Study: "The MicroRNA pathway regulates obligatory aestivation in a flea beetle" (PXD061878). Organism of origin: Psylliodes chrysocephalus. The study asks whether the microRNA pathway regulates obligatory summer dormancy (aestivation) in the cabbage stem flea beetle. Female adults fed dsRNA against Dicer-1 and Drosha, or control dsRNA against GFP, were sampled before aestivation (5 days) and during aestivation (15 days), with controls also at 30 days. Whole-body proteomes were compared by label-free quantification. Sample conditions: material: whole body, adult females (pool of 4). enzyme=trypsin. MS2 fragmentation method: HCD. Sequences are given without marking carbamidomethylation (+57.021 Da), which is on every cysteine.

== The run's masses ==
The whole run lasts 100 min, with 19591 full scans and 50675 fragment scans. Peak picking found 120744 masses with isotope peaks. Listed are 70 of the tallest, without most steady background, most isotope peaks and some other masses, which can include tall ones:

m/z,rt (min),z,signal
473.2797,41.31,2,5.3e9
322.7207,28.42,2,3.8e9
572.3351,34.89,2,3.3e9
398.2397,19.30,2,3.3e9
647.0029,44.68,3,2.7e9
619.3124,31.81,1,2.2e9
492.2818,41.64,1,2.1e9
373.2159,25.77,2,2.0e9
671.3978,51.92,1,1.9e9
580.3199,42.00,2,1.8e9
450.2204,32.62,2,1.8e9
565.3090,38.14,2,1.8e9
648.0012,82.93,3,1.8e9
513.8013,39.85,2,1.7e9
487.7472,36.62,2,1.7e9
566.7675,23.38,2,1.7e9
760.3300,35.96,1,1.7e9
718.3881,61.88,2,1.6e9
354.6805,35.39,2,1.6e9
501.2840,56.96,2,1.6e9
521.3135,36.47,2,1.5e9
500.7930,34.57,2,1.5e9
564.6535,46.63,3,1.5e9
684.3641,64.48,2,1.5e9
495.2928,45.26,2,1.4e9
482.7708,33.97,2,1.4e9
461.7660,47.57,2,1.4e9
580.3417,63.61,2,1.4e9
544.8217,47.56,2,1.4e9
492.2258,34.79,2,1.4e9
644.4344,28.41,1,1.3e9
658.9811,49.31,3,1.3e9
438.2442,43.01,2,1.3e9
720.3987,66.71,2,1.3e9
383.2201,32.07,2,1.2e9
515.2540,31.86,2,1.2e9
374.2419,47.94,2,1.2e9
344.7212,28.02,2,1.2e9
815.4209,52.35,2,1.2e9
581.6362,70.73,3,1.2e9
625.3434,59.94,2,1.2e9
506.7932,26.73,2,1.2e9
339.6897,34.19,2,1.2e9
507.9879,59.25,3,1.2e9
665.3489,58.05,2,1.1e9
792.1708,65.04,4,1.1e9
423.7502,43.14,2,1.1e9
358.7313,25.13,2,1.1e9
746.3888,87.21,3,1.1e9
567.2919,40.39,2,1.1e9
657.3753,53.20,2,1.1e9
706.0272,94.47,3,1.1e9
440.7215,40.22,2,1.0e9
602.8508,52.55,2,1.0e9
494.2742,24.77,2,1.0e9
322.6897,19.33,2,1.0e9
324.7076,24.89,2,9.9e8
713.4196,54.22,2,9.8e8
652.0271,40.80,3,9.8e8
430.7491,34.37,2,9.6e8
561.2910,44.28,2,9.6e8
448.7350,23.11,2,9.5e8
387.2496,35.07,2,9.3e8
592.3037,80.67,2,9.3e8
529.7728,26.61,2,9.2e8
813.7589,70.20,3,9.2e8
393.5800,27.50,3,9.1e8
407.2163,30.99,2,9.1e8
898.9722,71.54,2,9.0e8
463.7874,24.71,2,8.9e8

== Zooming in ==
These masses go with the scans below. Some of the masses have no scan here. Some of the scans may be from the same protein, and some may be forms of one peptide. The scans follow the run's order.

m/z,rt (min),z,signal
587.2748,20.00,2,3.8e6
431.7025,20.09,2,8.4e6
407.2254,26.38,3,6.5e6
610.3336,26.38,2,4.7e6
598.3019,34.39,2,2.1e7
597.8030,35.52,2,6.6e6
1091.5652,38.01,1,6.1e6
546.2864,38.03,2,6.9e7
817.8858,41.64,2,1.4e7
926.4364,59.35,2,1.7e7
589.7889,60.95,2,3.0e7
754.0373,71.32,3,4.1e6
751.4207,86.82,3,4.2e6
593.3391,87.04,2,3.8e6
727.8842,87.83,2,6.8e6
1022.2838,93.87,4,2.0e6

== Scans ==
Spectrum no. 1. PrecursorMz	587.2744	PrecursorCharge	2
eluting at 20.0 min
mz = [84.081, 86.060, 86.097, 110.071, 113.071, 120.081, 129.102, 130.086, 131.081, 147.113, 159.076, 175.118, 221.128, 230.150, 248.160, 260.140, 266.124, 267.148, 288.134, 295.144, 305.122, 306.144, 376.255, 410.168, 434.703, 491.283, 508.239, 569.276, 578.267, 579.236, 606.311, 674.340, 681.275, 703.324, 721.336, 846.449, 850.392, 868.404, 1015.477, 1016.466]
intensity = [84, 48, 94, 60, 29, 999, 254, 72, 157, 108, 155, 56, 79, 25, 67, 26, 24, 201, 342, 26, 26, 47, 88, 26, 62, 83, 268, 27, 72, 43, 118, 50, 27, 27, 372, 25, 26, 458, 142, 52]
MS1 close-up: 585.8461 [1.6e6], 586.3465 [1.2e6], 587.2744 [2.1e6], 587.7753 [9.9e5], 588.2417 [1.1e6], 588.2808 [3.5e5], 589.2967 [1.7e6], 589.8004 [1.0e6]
Proposed peptides:
- GTFFDDDKTK (0.99)
Protein: Uncharacterized protein (PSYICH_LOCUS10826, A0A9P0CZT8)
Peak labels:
84.08: Imm-K-NH3
120.08: Imm-F
129.10: y(1)-H2O
130.09: y(1)-NH3
131.08: a(2)
147.11: y(1)
159.08: b(2)
230.15: y(2)-H2O
248.16: y(2)
288.13: b(3)-H2O
295.14: y(5)-NH3²⁺
306.14: b(3)
376.26: y(3)
410.17: int FFD
434.70: y(7)²⁺
491.28: y(4)
508.24: y(8)²⁺
578.27: precursor-H2O²⁺
606.31: y(5)
703.32: y(6)-H2O
721.34: y(6)
850.39: y(7)-H2O
868.40: y(7)
1015.48: y(8)

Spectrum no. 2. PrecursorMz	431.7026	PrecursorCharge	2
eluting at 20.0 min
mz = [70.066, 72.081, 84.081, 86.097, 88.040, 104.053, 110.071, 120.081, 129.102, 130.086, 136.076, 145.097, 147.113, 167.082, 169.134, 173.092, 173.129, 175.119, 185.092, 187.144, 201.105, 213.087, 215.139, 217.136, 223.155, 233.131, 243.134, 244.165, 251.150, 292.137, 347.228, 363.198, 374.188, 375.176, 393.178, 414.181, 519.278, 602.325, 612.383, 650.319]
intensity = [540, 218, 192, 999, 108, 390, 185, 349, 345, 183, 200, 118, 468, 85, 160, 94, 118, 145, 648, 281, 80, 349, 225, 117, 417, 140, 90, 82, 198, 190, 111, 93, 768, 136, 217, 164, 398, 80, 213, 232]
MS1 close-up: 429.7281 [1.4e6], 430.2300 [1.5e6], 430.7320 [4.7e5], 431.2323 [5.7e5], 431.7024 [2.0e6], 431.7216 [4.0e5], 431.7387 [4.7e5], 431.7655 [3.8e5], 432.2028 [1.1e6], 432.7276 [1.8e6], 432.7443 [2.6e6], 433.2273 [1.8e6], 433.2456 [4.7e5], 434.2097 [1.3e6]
Proposed peptides:
- DPMGDSLK (0.99)
Protein: Uncharacterized protein (PSYICH_LOCUS10826, A0A9P0CZT8)
Peak labels:
70.07: Imm-P
84.08: Imm-K-NH3
86.10: Imm-L/I
88.04: a(1)
104.05: Imm-M
129.10: y(1)-H2O
130.09: y(1)-NH3
147.11: y(1)
185.09: a(2)
213.09: b(2)
347.23: y(3)
374.19: y(7)²⁺
519.28: y(5)
650.32: y(6)

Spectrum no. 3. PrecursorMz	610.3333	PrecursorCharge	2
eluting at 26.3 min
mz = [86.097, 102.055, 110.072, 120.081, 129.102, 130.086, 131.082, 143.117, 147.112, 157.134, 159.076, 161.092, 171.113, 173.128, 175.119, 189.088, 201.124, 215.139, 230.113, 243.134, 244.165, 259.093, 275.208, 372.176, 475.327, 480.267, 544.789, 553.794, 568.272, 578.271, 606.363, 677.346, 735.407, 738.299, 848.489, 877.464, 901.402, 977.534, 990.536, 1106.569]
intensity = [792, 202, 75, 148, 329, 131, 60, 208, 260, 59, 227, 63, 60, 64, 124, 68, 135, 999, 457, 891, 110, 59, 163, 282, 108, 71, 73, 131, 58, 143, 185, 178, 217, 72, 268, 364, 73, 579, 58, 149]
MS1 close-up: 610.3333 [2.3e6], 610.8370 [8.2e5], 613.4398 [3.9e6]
Proposed peptides:
- LEELEMSIKK (0.99)
Protein: Uncharacterized protein (PSYICH_LOCUS10826, A0A9P0CZT8)
Peak labels:
86.10: Imm-L/I
102.06: Imm-E
129.10: y(1)-H2O
130.09: y(1)-NH3
147.11: y(1)
173.13: int SI-CO
201.12: int SI
215.14: a(2)
243.13: b(2)
259.09: int EE
275.21: y(2)
372.18: b(3)
475.33: y(4)
480.27: y(8)-H2O²⁺
544.79: y(9)-H2O²⁺
553.79: y(9)²⁺
606.36: y(5)
735.41: y(6)
848.49: y(7)
977.53: y(8)
1106.57: y(9)

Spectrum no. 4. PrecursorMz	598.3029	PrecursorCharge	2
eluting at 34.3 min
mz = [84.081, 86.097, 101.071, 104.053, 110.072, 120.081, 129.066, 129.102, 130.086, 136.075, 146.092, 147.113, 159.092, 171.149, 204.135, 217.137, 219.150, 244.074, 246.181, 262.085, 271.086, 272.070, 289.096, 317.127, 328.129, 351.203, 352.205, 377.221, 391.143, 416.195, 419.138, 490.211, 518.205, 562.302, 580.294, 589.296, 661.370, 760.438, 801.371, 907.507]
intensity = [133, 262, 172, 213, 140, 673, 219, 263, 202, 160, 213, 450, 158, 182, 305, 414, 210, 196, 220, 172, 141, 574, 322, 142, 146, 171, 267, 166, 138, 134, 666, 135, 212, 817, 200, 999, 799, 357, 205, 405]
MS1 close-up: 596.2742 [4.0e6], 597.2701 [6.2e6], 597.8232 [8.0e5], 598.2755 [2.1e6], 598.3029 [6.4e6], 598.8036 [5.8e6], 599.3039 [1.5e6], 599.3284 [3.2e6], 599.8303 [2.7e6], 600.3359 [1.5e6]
Proposed peptides:
- QCFVVGQMVK (0.99)
Protein: Uncharacterized protein (PSYICH_LOCUS10826, A0A9P0CZT8)
Peak labels:
84.08: Imm-K-NH3
101.07: a(1)
104.05: Imm-M
120.08: Imm-F
129.10: y(1)-H2O
130.09: y(1)-NH3
147.11: y(1)
246.18: y(2)
271.09: b(2)-H2O
272.07: b(2)-NH3
289.10: b(2)
317.13: int GQM
377.22: y(3)
416.20: int VGQM
419.14: b(3)-NH3
518.21: b(4)-NH3
562.30: y(5)
589.30: precursor-H2O²⁺
661.37: y(6)
760.44: y(7)
801.37: b(7)-H2O
907.51: y(8)

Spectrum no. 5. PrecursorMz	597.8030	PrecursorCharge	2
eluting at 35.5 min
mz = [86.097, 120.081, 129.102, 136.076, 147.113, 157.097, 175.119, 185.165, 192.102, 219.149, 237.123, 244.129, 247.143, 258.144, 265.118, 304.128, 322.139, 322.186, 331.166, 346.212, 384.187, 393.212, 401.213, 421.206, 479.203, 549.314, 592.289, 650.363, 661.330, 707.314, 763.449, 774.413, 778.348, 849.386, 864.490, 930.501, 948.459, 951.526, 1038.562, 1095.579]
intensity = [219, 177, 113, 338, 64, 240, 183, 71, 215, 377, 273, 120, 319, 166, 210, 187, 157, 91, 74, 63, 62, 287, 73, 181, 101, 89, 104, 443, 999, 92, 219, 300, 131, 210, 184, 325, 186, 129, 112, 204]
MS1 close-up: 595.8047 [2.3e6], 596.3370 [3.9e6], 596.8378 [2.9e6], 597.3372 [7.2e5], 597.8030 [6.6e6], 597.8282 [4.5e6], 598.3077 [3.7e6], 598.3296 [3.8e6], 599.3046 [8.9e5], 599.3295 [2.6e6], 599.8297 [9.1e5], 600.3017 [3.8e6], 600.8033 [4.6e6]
Proposed peptides:
- FVVAADIGCSR (0.98)
Protein: Arginine-hydroxylase NDUFAF5, mitochondrial (PSYICH_LOCUS14693, A0A9P0GI34)
Peak labels:
86.10: Imm-L/I
120.08: Imm-F
175.12: y(1)
219.15: a(2)
247.14: b(2)
346.21: b(3)
479.20: y(4)
592.29: y(5)
707.31: y(6)
778.35: y(7)
849.39: y(8)
948.46: y(9)

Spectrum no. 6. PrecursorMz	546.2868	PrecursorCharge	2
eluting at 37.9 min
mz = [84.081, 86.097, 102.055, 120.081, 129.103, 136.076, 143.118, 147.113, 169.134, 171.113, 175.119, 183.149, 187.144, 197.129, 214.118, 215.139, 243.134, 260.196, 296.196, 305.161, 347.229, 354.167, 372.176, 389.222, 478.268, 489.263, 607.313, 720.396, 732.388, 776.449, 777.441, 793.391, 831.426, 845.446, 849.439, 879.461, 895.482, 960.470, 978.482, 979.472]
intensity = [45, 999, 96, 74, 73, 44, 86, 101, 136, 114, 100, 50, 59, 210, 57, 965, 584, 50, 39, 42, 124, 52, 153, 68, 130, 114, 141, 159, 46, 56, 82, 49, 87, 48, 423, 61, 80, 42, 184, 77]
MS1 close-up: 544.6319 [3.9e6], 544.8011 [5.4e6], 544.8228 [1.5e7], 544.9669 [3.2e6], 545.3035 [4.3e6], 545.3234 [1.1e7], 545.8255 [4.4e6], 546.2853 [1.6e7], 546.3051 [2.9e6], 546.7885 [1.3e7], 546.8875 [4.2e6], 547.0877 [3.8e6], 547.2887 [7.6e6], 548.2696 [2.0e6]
Relative to scan 3, the neutral mass is about 128.09 Da lighter. Recurring here: scan 3's b(2), b(3) and y(1). Moved by the same mass: that scan's y(4) to 347.23 (y(3) here), y(5) to 478.27 (y(4) here), y(6) to 607.31 (y(5) here), y(7) to 720.40 (y(6) here), y(8) to 849.44 (y(7) here).
Proposed peptides:
- LEELEMSIK (0.99)
Protein: Uncharacterized protein (PSYICH_LOCUS10826, A0A9P0CZT8)
Peak labels:
84.08: Imm-K-NH3
86.10: Imm-L/I
102.06: Imm-E
129.10: y(1)-H2O
147.11: y(1)
215.14: a(2)
243.13: b(2)
260.20: y(2)
347.23: y(3)
354.17: b(3)-H2O
372.18: b(3)
478.27: y(4)
607.31: y(5)
720.40: y(6)
831.43: y(7)-H2O
849.44: y(7)
960.47: y(8)-H2O
978.48: y(8)

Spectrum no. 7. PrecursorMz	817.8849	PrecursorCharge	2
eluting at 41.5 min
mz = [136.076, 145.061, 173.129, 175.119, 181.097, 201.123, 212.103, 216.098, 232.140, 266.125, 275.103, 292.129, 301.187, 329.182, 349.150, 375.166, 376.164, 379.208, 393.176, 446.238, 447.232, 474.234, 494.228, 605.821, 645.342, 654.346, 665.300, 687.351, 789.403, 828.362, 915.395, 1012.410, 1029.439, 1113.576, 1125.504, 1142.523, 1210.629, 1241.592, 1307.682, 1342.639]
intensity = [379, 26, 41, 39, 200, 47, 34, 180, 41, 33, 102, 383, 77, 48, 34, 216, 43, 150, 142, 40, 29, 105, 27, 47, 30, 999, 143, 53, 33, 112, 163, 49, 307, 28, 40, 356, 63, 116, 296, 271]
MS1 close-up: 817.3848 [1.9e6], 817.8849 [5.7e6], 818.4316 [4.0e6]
Proposed peptides:
- YQTVLNSYGNDFGR picked at isotope +1 (0.99)
Protein: Uncharacterized protein (PSYICH_LOCUS10826, A0A9P0CZT8)
Peak labels:
136.08: Imm-Y
173.13: int TV-CO
175.12: y(1)
201.12: int TV
232.14: y(2)
275.10: b(2)-NH3
292.13: b(2)
329.18: int QTV
375.17: b(3)-H2O
379.21: y(3)
393.18: b(3)
474.23: b(4)-H2O
665.30: y(6)
828.36: y(7)
915.40: y(8)
1012.41: y(9)-NH3
1029.44: y(9)
1125.50: y(10)-NH3
1142.52: y(10)
1241.59: y(11)
1342.64: y(12)

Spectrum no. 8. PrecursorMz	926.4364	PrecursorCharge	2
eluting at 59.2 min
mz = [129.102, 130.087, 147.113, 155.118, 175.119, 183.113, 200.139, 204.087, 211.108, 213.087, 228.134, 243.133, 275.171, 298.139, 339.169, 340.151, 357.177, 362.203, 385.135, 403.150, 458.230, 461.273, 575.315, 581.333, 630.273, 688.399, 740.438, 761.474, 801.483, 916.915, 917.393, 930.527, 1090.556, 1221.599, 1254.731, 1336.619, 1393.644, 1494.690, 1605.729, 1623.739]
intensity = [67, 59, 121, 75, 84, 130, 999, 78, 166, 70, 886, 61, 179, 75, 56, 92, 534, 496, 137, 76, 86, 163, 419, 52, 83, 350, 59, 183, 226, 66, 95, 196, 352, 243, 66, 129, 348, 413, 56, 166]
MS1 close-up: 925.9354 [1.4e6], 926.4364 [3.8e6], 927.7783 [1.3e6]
Proposed peptides:
- NLETGDMCELLNVSGAK picked at isotope +1 (0.99)
Protein: Uncharacterized protein (PSYICH_LOCUS10826, A0A9P0CZT8)
Peak labels:
129.10: y(1)-H2O
130.09: y(1)-NH3
147.11: y(1)
200.14: a(2)
211.11: b(2)-NH3
228.13: b(2)
243.13: int LE
275.17: y(3)
339.17: b(3)-H2O
340.15: b(3)-NH3
357.18: b(3)
362.20: y(4)
458.23: b(4)
461.27: y(5)
575.32: y(6)
630.27: b(6)
688.40: y(7)
801.48: y(8)
930.53: y(9)
1090.56: y(10)
1221.60: y(11)
1336.62: y(12)
1393.64: y(13)
1494.69: y(14)
1605.73: y(15)-H2O
1623.74: y(15)

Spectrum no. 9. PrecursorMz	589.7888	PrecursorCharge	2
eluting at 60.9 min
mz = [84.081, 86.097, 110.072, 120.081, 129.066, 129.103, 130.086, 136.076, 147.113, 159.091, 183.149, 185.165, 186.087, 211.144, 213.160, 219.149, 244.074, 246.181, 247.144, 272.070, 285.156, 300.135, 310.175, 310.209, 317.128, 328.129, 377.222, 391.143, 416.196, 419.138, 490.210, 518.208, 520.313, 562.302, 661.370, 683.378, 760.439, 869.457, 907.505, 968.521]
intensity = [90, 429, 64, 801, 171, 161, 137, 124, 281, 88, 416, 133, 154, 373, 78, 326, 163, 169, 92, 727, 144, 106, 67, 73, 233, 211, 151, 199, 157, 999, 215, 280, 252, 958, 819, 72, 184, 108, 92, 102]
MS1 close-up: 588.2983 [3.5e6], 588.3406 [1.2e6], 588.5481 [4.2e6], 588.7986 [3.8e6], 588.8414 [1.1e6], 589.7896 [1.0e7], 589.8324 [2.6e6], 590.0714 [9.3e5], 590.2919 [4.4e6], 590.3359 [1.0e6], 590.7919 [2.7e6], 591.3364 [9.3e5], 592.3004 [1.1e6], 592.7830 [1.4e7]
Against scan 4, the neutral mass is about 17.03 Da lighter. Recurring here: that scan's y(1), y(2), y(3), y(5), y(6), y(7) and y(8). Moved by the same mass: that scan's b(2) to 272.07.
Proposed peptides:
- [Gln->pyro-Glu]-QCFVVGQMVK (0.99)
Protein: Uncharacterized protein (PSYICH_LOCUS10826, A0A9P0CZT8)
Peak labels:
84.08: Imm-K-NH3
120.08: Imm-F
129.10: y(1)-H2O
130.09: y(1)-NH3
147.11: y(1)
186.09: int GQ
219.15: int FV-CO
244.07: a(2)
246.18: y(2)
247.14: int FV
272.07: b(2)
285.16: int VGQ
317.13: int GQM
377.22: y(3)
391.14: a(3)
416.20: int VGQM
419.14: b(3)
490.21: a(4)
518.21: b(4)
562.30: y(5)
661.37: y(6)
760.44: y(7)
907.51: y(8)

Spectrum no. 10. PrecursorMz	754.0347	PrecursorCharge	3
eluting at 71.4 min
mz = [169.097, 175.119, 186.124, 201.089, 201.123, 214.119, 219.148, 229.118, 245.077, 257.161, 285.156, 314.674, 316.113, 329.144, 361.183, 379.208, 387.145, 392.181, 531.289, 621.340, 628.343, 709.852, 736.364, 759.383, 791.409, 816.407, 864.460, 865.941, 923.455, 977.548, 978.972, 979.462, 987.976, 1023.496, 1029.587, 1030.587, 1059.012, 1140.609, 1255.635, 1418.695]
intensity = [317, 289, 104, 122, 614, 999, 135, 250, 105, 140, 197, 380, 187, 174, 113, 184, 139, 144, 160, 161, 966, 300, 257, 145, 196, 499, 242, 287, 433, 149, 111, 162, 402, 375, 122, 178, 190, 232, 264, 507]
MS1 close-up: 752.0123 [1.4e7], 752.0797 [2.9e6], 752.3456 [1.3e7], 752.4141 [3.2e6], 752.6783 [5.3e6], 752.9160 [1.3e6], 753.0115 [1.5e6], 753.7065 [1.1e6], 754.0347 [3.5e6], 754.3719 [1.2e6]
Proposed peptides:
- AAAAEDVNVYDYLKDEIGFR picked at isotope +1 (0.99)
Protein: Arginine-hydroxylase NDUFAF5, mitochondrial (PSYICH_LOCUS14693, A0A9P0GI34)
Peak labels:
175.12: y(1)
186.12: a(3)
201.09: int AE
214.12: b(3)
245.08: int ED
257.16: a(4)
285.16: b(4)
316.11: int AED
329.14: int DVN
379.21: y(3)
392.18: int DYL
621.34: y(5)
709.85: y(11)²⁺
736.36: y(6)
759.38: y(12)²⁺
816.41: y(13)²⁺
864.46: y(7)
865.94: y(14)²⁺
923.46: y(15)²⁺
977.55: y(8)
978.97: y(16)-H2O²⁺
979.46: y(16)-NH3²⁺
987.98: y(16)²⁺
1023.50: y(17)²⁺
1059.01: y(18)²⁺
1140.61: y(9)
1255.64: y(10)
1418.70: y(11)

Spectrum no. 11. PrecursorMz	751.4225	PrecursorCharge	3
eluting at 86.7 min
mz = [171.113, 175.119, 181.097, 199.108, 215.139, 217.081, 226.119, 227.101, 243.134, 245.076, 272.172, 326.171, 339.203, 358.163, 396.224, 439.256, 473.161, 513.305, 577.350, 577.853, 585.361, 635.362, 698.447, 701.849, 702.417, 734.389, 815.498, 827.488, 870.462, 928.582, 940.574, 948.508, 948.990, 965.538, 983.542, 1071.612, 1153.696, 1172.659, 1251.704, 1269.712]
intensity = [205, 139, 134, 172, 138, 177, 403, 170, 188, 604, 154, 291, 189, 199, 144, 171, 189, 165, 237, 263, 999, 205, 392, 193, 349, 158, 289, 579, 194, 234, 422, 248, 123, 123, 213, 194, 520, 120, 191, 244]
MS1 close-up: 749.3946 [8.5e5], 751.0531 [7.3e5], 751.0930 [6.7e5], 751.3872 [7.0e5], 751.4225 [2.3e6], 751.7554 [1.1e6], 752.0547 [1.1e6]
Proposed peptides:
- LGGSVVLDQ[Deamidated]LPTMLEIPEVIK (0.95)
Protein: Uncharacterized protein (PSYICH_LOCUS10826, A0A9P0CZT8)
Peak labels:
171.11: b(2)
181.10: int PT-H2O
199.11: int PT
215.14: int Q[Deamidated]L-CO
217.08: int DQ[Deamidated]-CO
227.10: int PE
243.13: int Q[Deamidated]L
245.08: int DQ[Deamidated]
326.17: int PEV
358.16: int LDQ[Deamidated]
396.22: b(5)-H2O
439.26: int IPEV
513.31: b(6)
585.36: y(5)
635.36: y(11)²⁺
698.45: y(6)
827.49: y(7)
870.46: b(9)
940.57: y(8)
965.54: b(10)-H2O
983.54: b(10)
1071.61: y(9)
1172.66: y(10)
1251.70: y(11)-H2O
1269.71: y(11)

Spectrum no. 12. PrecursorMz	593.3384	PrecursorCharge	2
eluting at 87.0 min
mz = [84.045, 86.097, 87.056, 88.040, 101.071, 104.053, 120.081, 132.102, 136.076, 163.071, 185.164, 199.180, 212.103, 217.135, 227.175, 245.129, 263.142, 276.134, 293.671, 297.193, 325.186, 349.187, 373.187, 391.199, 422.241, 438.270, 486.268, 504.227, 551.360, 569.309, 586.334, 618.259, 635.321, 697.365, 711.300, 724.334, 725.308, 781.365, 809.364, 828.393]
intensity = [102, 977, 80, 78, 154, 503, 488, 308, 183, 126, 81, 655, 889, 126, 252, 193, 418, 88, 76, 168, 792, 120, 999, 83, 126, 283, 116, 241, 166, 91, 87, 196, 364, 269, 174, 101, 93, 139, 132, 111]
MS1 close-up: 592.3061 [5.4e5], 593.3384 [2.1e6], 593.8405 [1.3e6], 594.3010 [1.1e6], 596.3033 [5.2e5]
Proposed peptides: no confident match

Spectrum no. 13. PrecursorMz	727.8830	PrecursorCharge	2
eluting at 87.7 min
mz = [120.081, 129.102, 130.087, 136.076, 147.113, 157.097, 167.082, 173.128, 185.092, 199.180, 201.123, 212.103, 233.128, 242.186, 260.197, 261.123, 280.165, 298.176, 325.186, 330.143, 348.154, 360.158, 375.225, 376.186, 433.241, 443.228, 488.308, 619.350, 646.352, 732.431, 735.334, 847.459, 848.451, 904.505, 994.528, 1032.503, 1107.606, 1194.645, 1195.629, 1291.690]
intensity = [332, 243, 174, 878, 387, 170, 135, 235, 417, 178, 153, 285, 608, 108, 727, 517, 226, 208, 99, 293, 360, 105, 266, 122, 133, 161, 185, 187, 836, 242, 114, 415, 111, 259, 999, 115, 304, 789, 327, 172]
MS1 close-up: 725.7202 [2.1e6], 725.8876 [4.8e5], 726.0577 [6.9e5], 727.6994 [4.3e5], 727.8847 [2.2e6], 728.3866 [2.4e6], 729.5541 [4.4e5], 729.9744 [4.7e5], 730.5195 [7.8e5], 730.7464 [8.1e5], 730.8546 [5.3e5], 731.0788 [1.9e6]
Proposed peptides:
- YPSIFDLMLDLK (0.99)
Protein: Arginine-hydroxylase NDUFAF5, mitochondrial (PSYICH_LOCUS14693, A0A9P0GI34)
Peak labels:
120.08: Imm-F
129.10: y(1)-H2O
130.09: y(1)-NH3
136.08: Imm-Y
147.11: y(1)
157.10: int PS-CO
167.08: int PS-H2O
173.13: int SI-CO
185.09: int PS
201.12: int SI
233.13: a(2)
242.19: y(2)-H2O
260.20: y(2)
261.12: b(2)
280.17: int PSI-H2O
298.18: int PSI
330.14: b(3)-H2O
348.15: b(3)
360.16: int DLM
375.23: y(3)
376.19: int IFD
443.23: b(4)-H2O
488.31: y(4)
619.35: y(5)
646.35: y(11)²⁺
732.43: y(6)
847.46: y(7)
994.53: y(8)
1107.61: y(9)
1194.65: y(10)
1291.69: y(11)

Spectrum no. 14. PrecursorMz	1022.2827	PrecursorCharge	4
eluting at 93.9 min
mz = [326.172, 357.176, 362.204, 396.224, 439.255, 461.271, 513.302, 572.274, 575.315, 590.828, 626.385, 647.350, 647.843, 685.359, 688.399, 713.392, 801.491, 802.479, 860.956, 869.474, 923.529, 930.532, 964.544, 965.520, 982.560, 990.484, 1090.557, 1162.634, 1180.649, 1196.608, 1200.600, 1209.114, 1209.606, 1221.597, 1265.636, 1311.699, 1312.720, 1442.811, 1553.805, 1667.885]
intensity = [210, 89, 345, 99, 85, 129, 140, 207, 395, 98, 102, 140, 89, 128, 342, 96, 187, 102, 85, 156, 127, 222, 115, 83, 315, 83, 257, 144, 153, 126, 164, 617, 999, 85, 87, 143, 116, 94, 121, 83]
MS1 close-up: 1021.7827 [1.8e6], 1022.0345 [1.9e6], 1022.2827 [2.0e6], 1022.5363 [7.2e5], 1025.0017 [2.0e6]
Proposed peptides:
- LGGSVVLDQLPTMLEIPEVIKNLETGDMCELLNVSGAK picked at isotope +3 (0.75)
- LGGSVVLDQLPTMLEIPEVIKN[Deamidated]LETGDMCELLNVSGAK picked at isotope +2 (0.15)
Either deamidation, or the instrument picked a heavier isotope.
Protein: Uncharacterized protein (PSYICH_LOCUS10826, A0A9P0CZT8)
Peak labels for the leading candidate:
326.17: int PEV
357.18: int LDQ
362.20: y(4)
396.22: b(5)-H2O
439.26: int IPEV
461.27: y(5)
513.30: b(6)
572.27: int PTMLE
575.32: y(6)
626.39: b(7)
685.36: int PTMLEI
688.40: y(7)
801.49: y(8)
869.47: b(9)
930.53: y(9)
964.54: b(10)-H2O
965.52: b(10)-NH3
982.56: b(10)
1090.56: y(10)
1162.63: b(12)-H2O
1180.65: b(12)
1200.60: y(22)-NH3²⁺
1209.11: y(22)²⁺
1209.61: y(22)²⁺+i
1221.60: y(11)
1265.64: y(23)²⁺
1311.70: b(13)
1553.81: b(15)

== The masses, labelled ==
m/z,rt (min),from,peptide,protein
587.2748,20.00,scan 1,GTFFDDDKTK,Uncharacterized protein (A0A9P0CZT8)
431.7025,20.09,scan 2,DPMGDSLK,Uncharacterized protein (A0A9P0CZT8)
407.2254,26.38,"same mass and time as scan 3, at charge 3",LEELEMSIKK,Uncharacterized protein (A0A9P0CZT8)
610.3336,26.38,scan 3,LEELEMSIKK,Uncharacterized protein (A0A9P0CZT8)
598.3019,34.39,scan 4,QCFVVGQMVK,Uncharacterized protein (A0A9P0CZT8)
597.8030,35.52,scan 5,FVVAADIGCSR,"Arginine-hydroxylase NDUFAF5, mitochondrial (A0A9P0GI34)"
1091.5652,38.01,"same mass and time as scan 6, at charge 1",LEELEMSIK,Uncharacterized protein (A0A9P0CZT8)
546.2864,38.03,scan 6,LEELEMSIK,Uncharacterized protein (A0A9P0CZT8)
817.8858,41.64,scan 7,YQTVLNSYGNDFGR picked at isotope +1,Uncharacterized protein (A0A9P0CZT8)
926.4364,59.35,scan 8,NLETGDMCELLNVSGAK picked at isotope +1,Uncharacterized protein (A0A9P0CZT8)
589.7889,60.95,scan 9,[Gln->pyro-Glu]-QCFVVGQMVK,Uncharacterized protein (A0A9P0CZT8)
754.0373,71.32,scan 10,AAAAEDVNVYDYLKDEIGFR picked at isotope +1,"Arginine-hydroxylase NDUFAF5, mitochondrial (A0A9P0GI34)"
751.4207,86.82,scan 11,LGGSVVLDQ[Deamidated]LPTMLEIPEVIK,Uncharacterized protein (A0A9P0CZT8)
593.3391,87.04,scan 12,unknown,-
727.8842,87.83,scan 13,YPSIFDLMLDLK,"Arginine-hydroxylase NDUFAF5, mitochondrial (A0A9P0GI34)"
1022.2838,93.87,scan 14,LGGSVVLDQLPTMLEIPEVIKNLETGDMCELLNVSGAK picked at isotope +3 (uncertain),Uncharacterized protein (A0A9P0CZT8)

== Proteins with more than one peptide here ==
- Scans 1, 2, 3, 4, 6, 7, 8, 9, 11 and 14: 9 peptides of Uncharacterized protein (PSYICH_LOCUS10826, A0A9P0CZT8). These scans cover residues 298-335, 344-353, 495-502, 568-587 and 602-615 of its 617 residues.
- Scans 5, 10 and 13: 3 peptides of Arginine-hydroxylase NDUFAF5, mitochondrial (PSYICH_LOCUS14693, A0A9P0GI34). These scans cover residues 59-78, 90-100 and 249-260 of its 358 residues.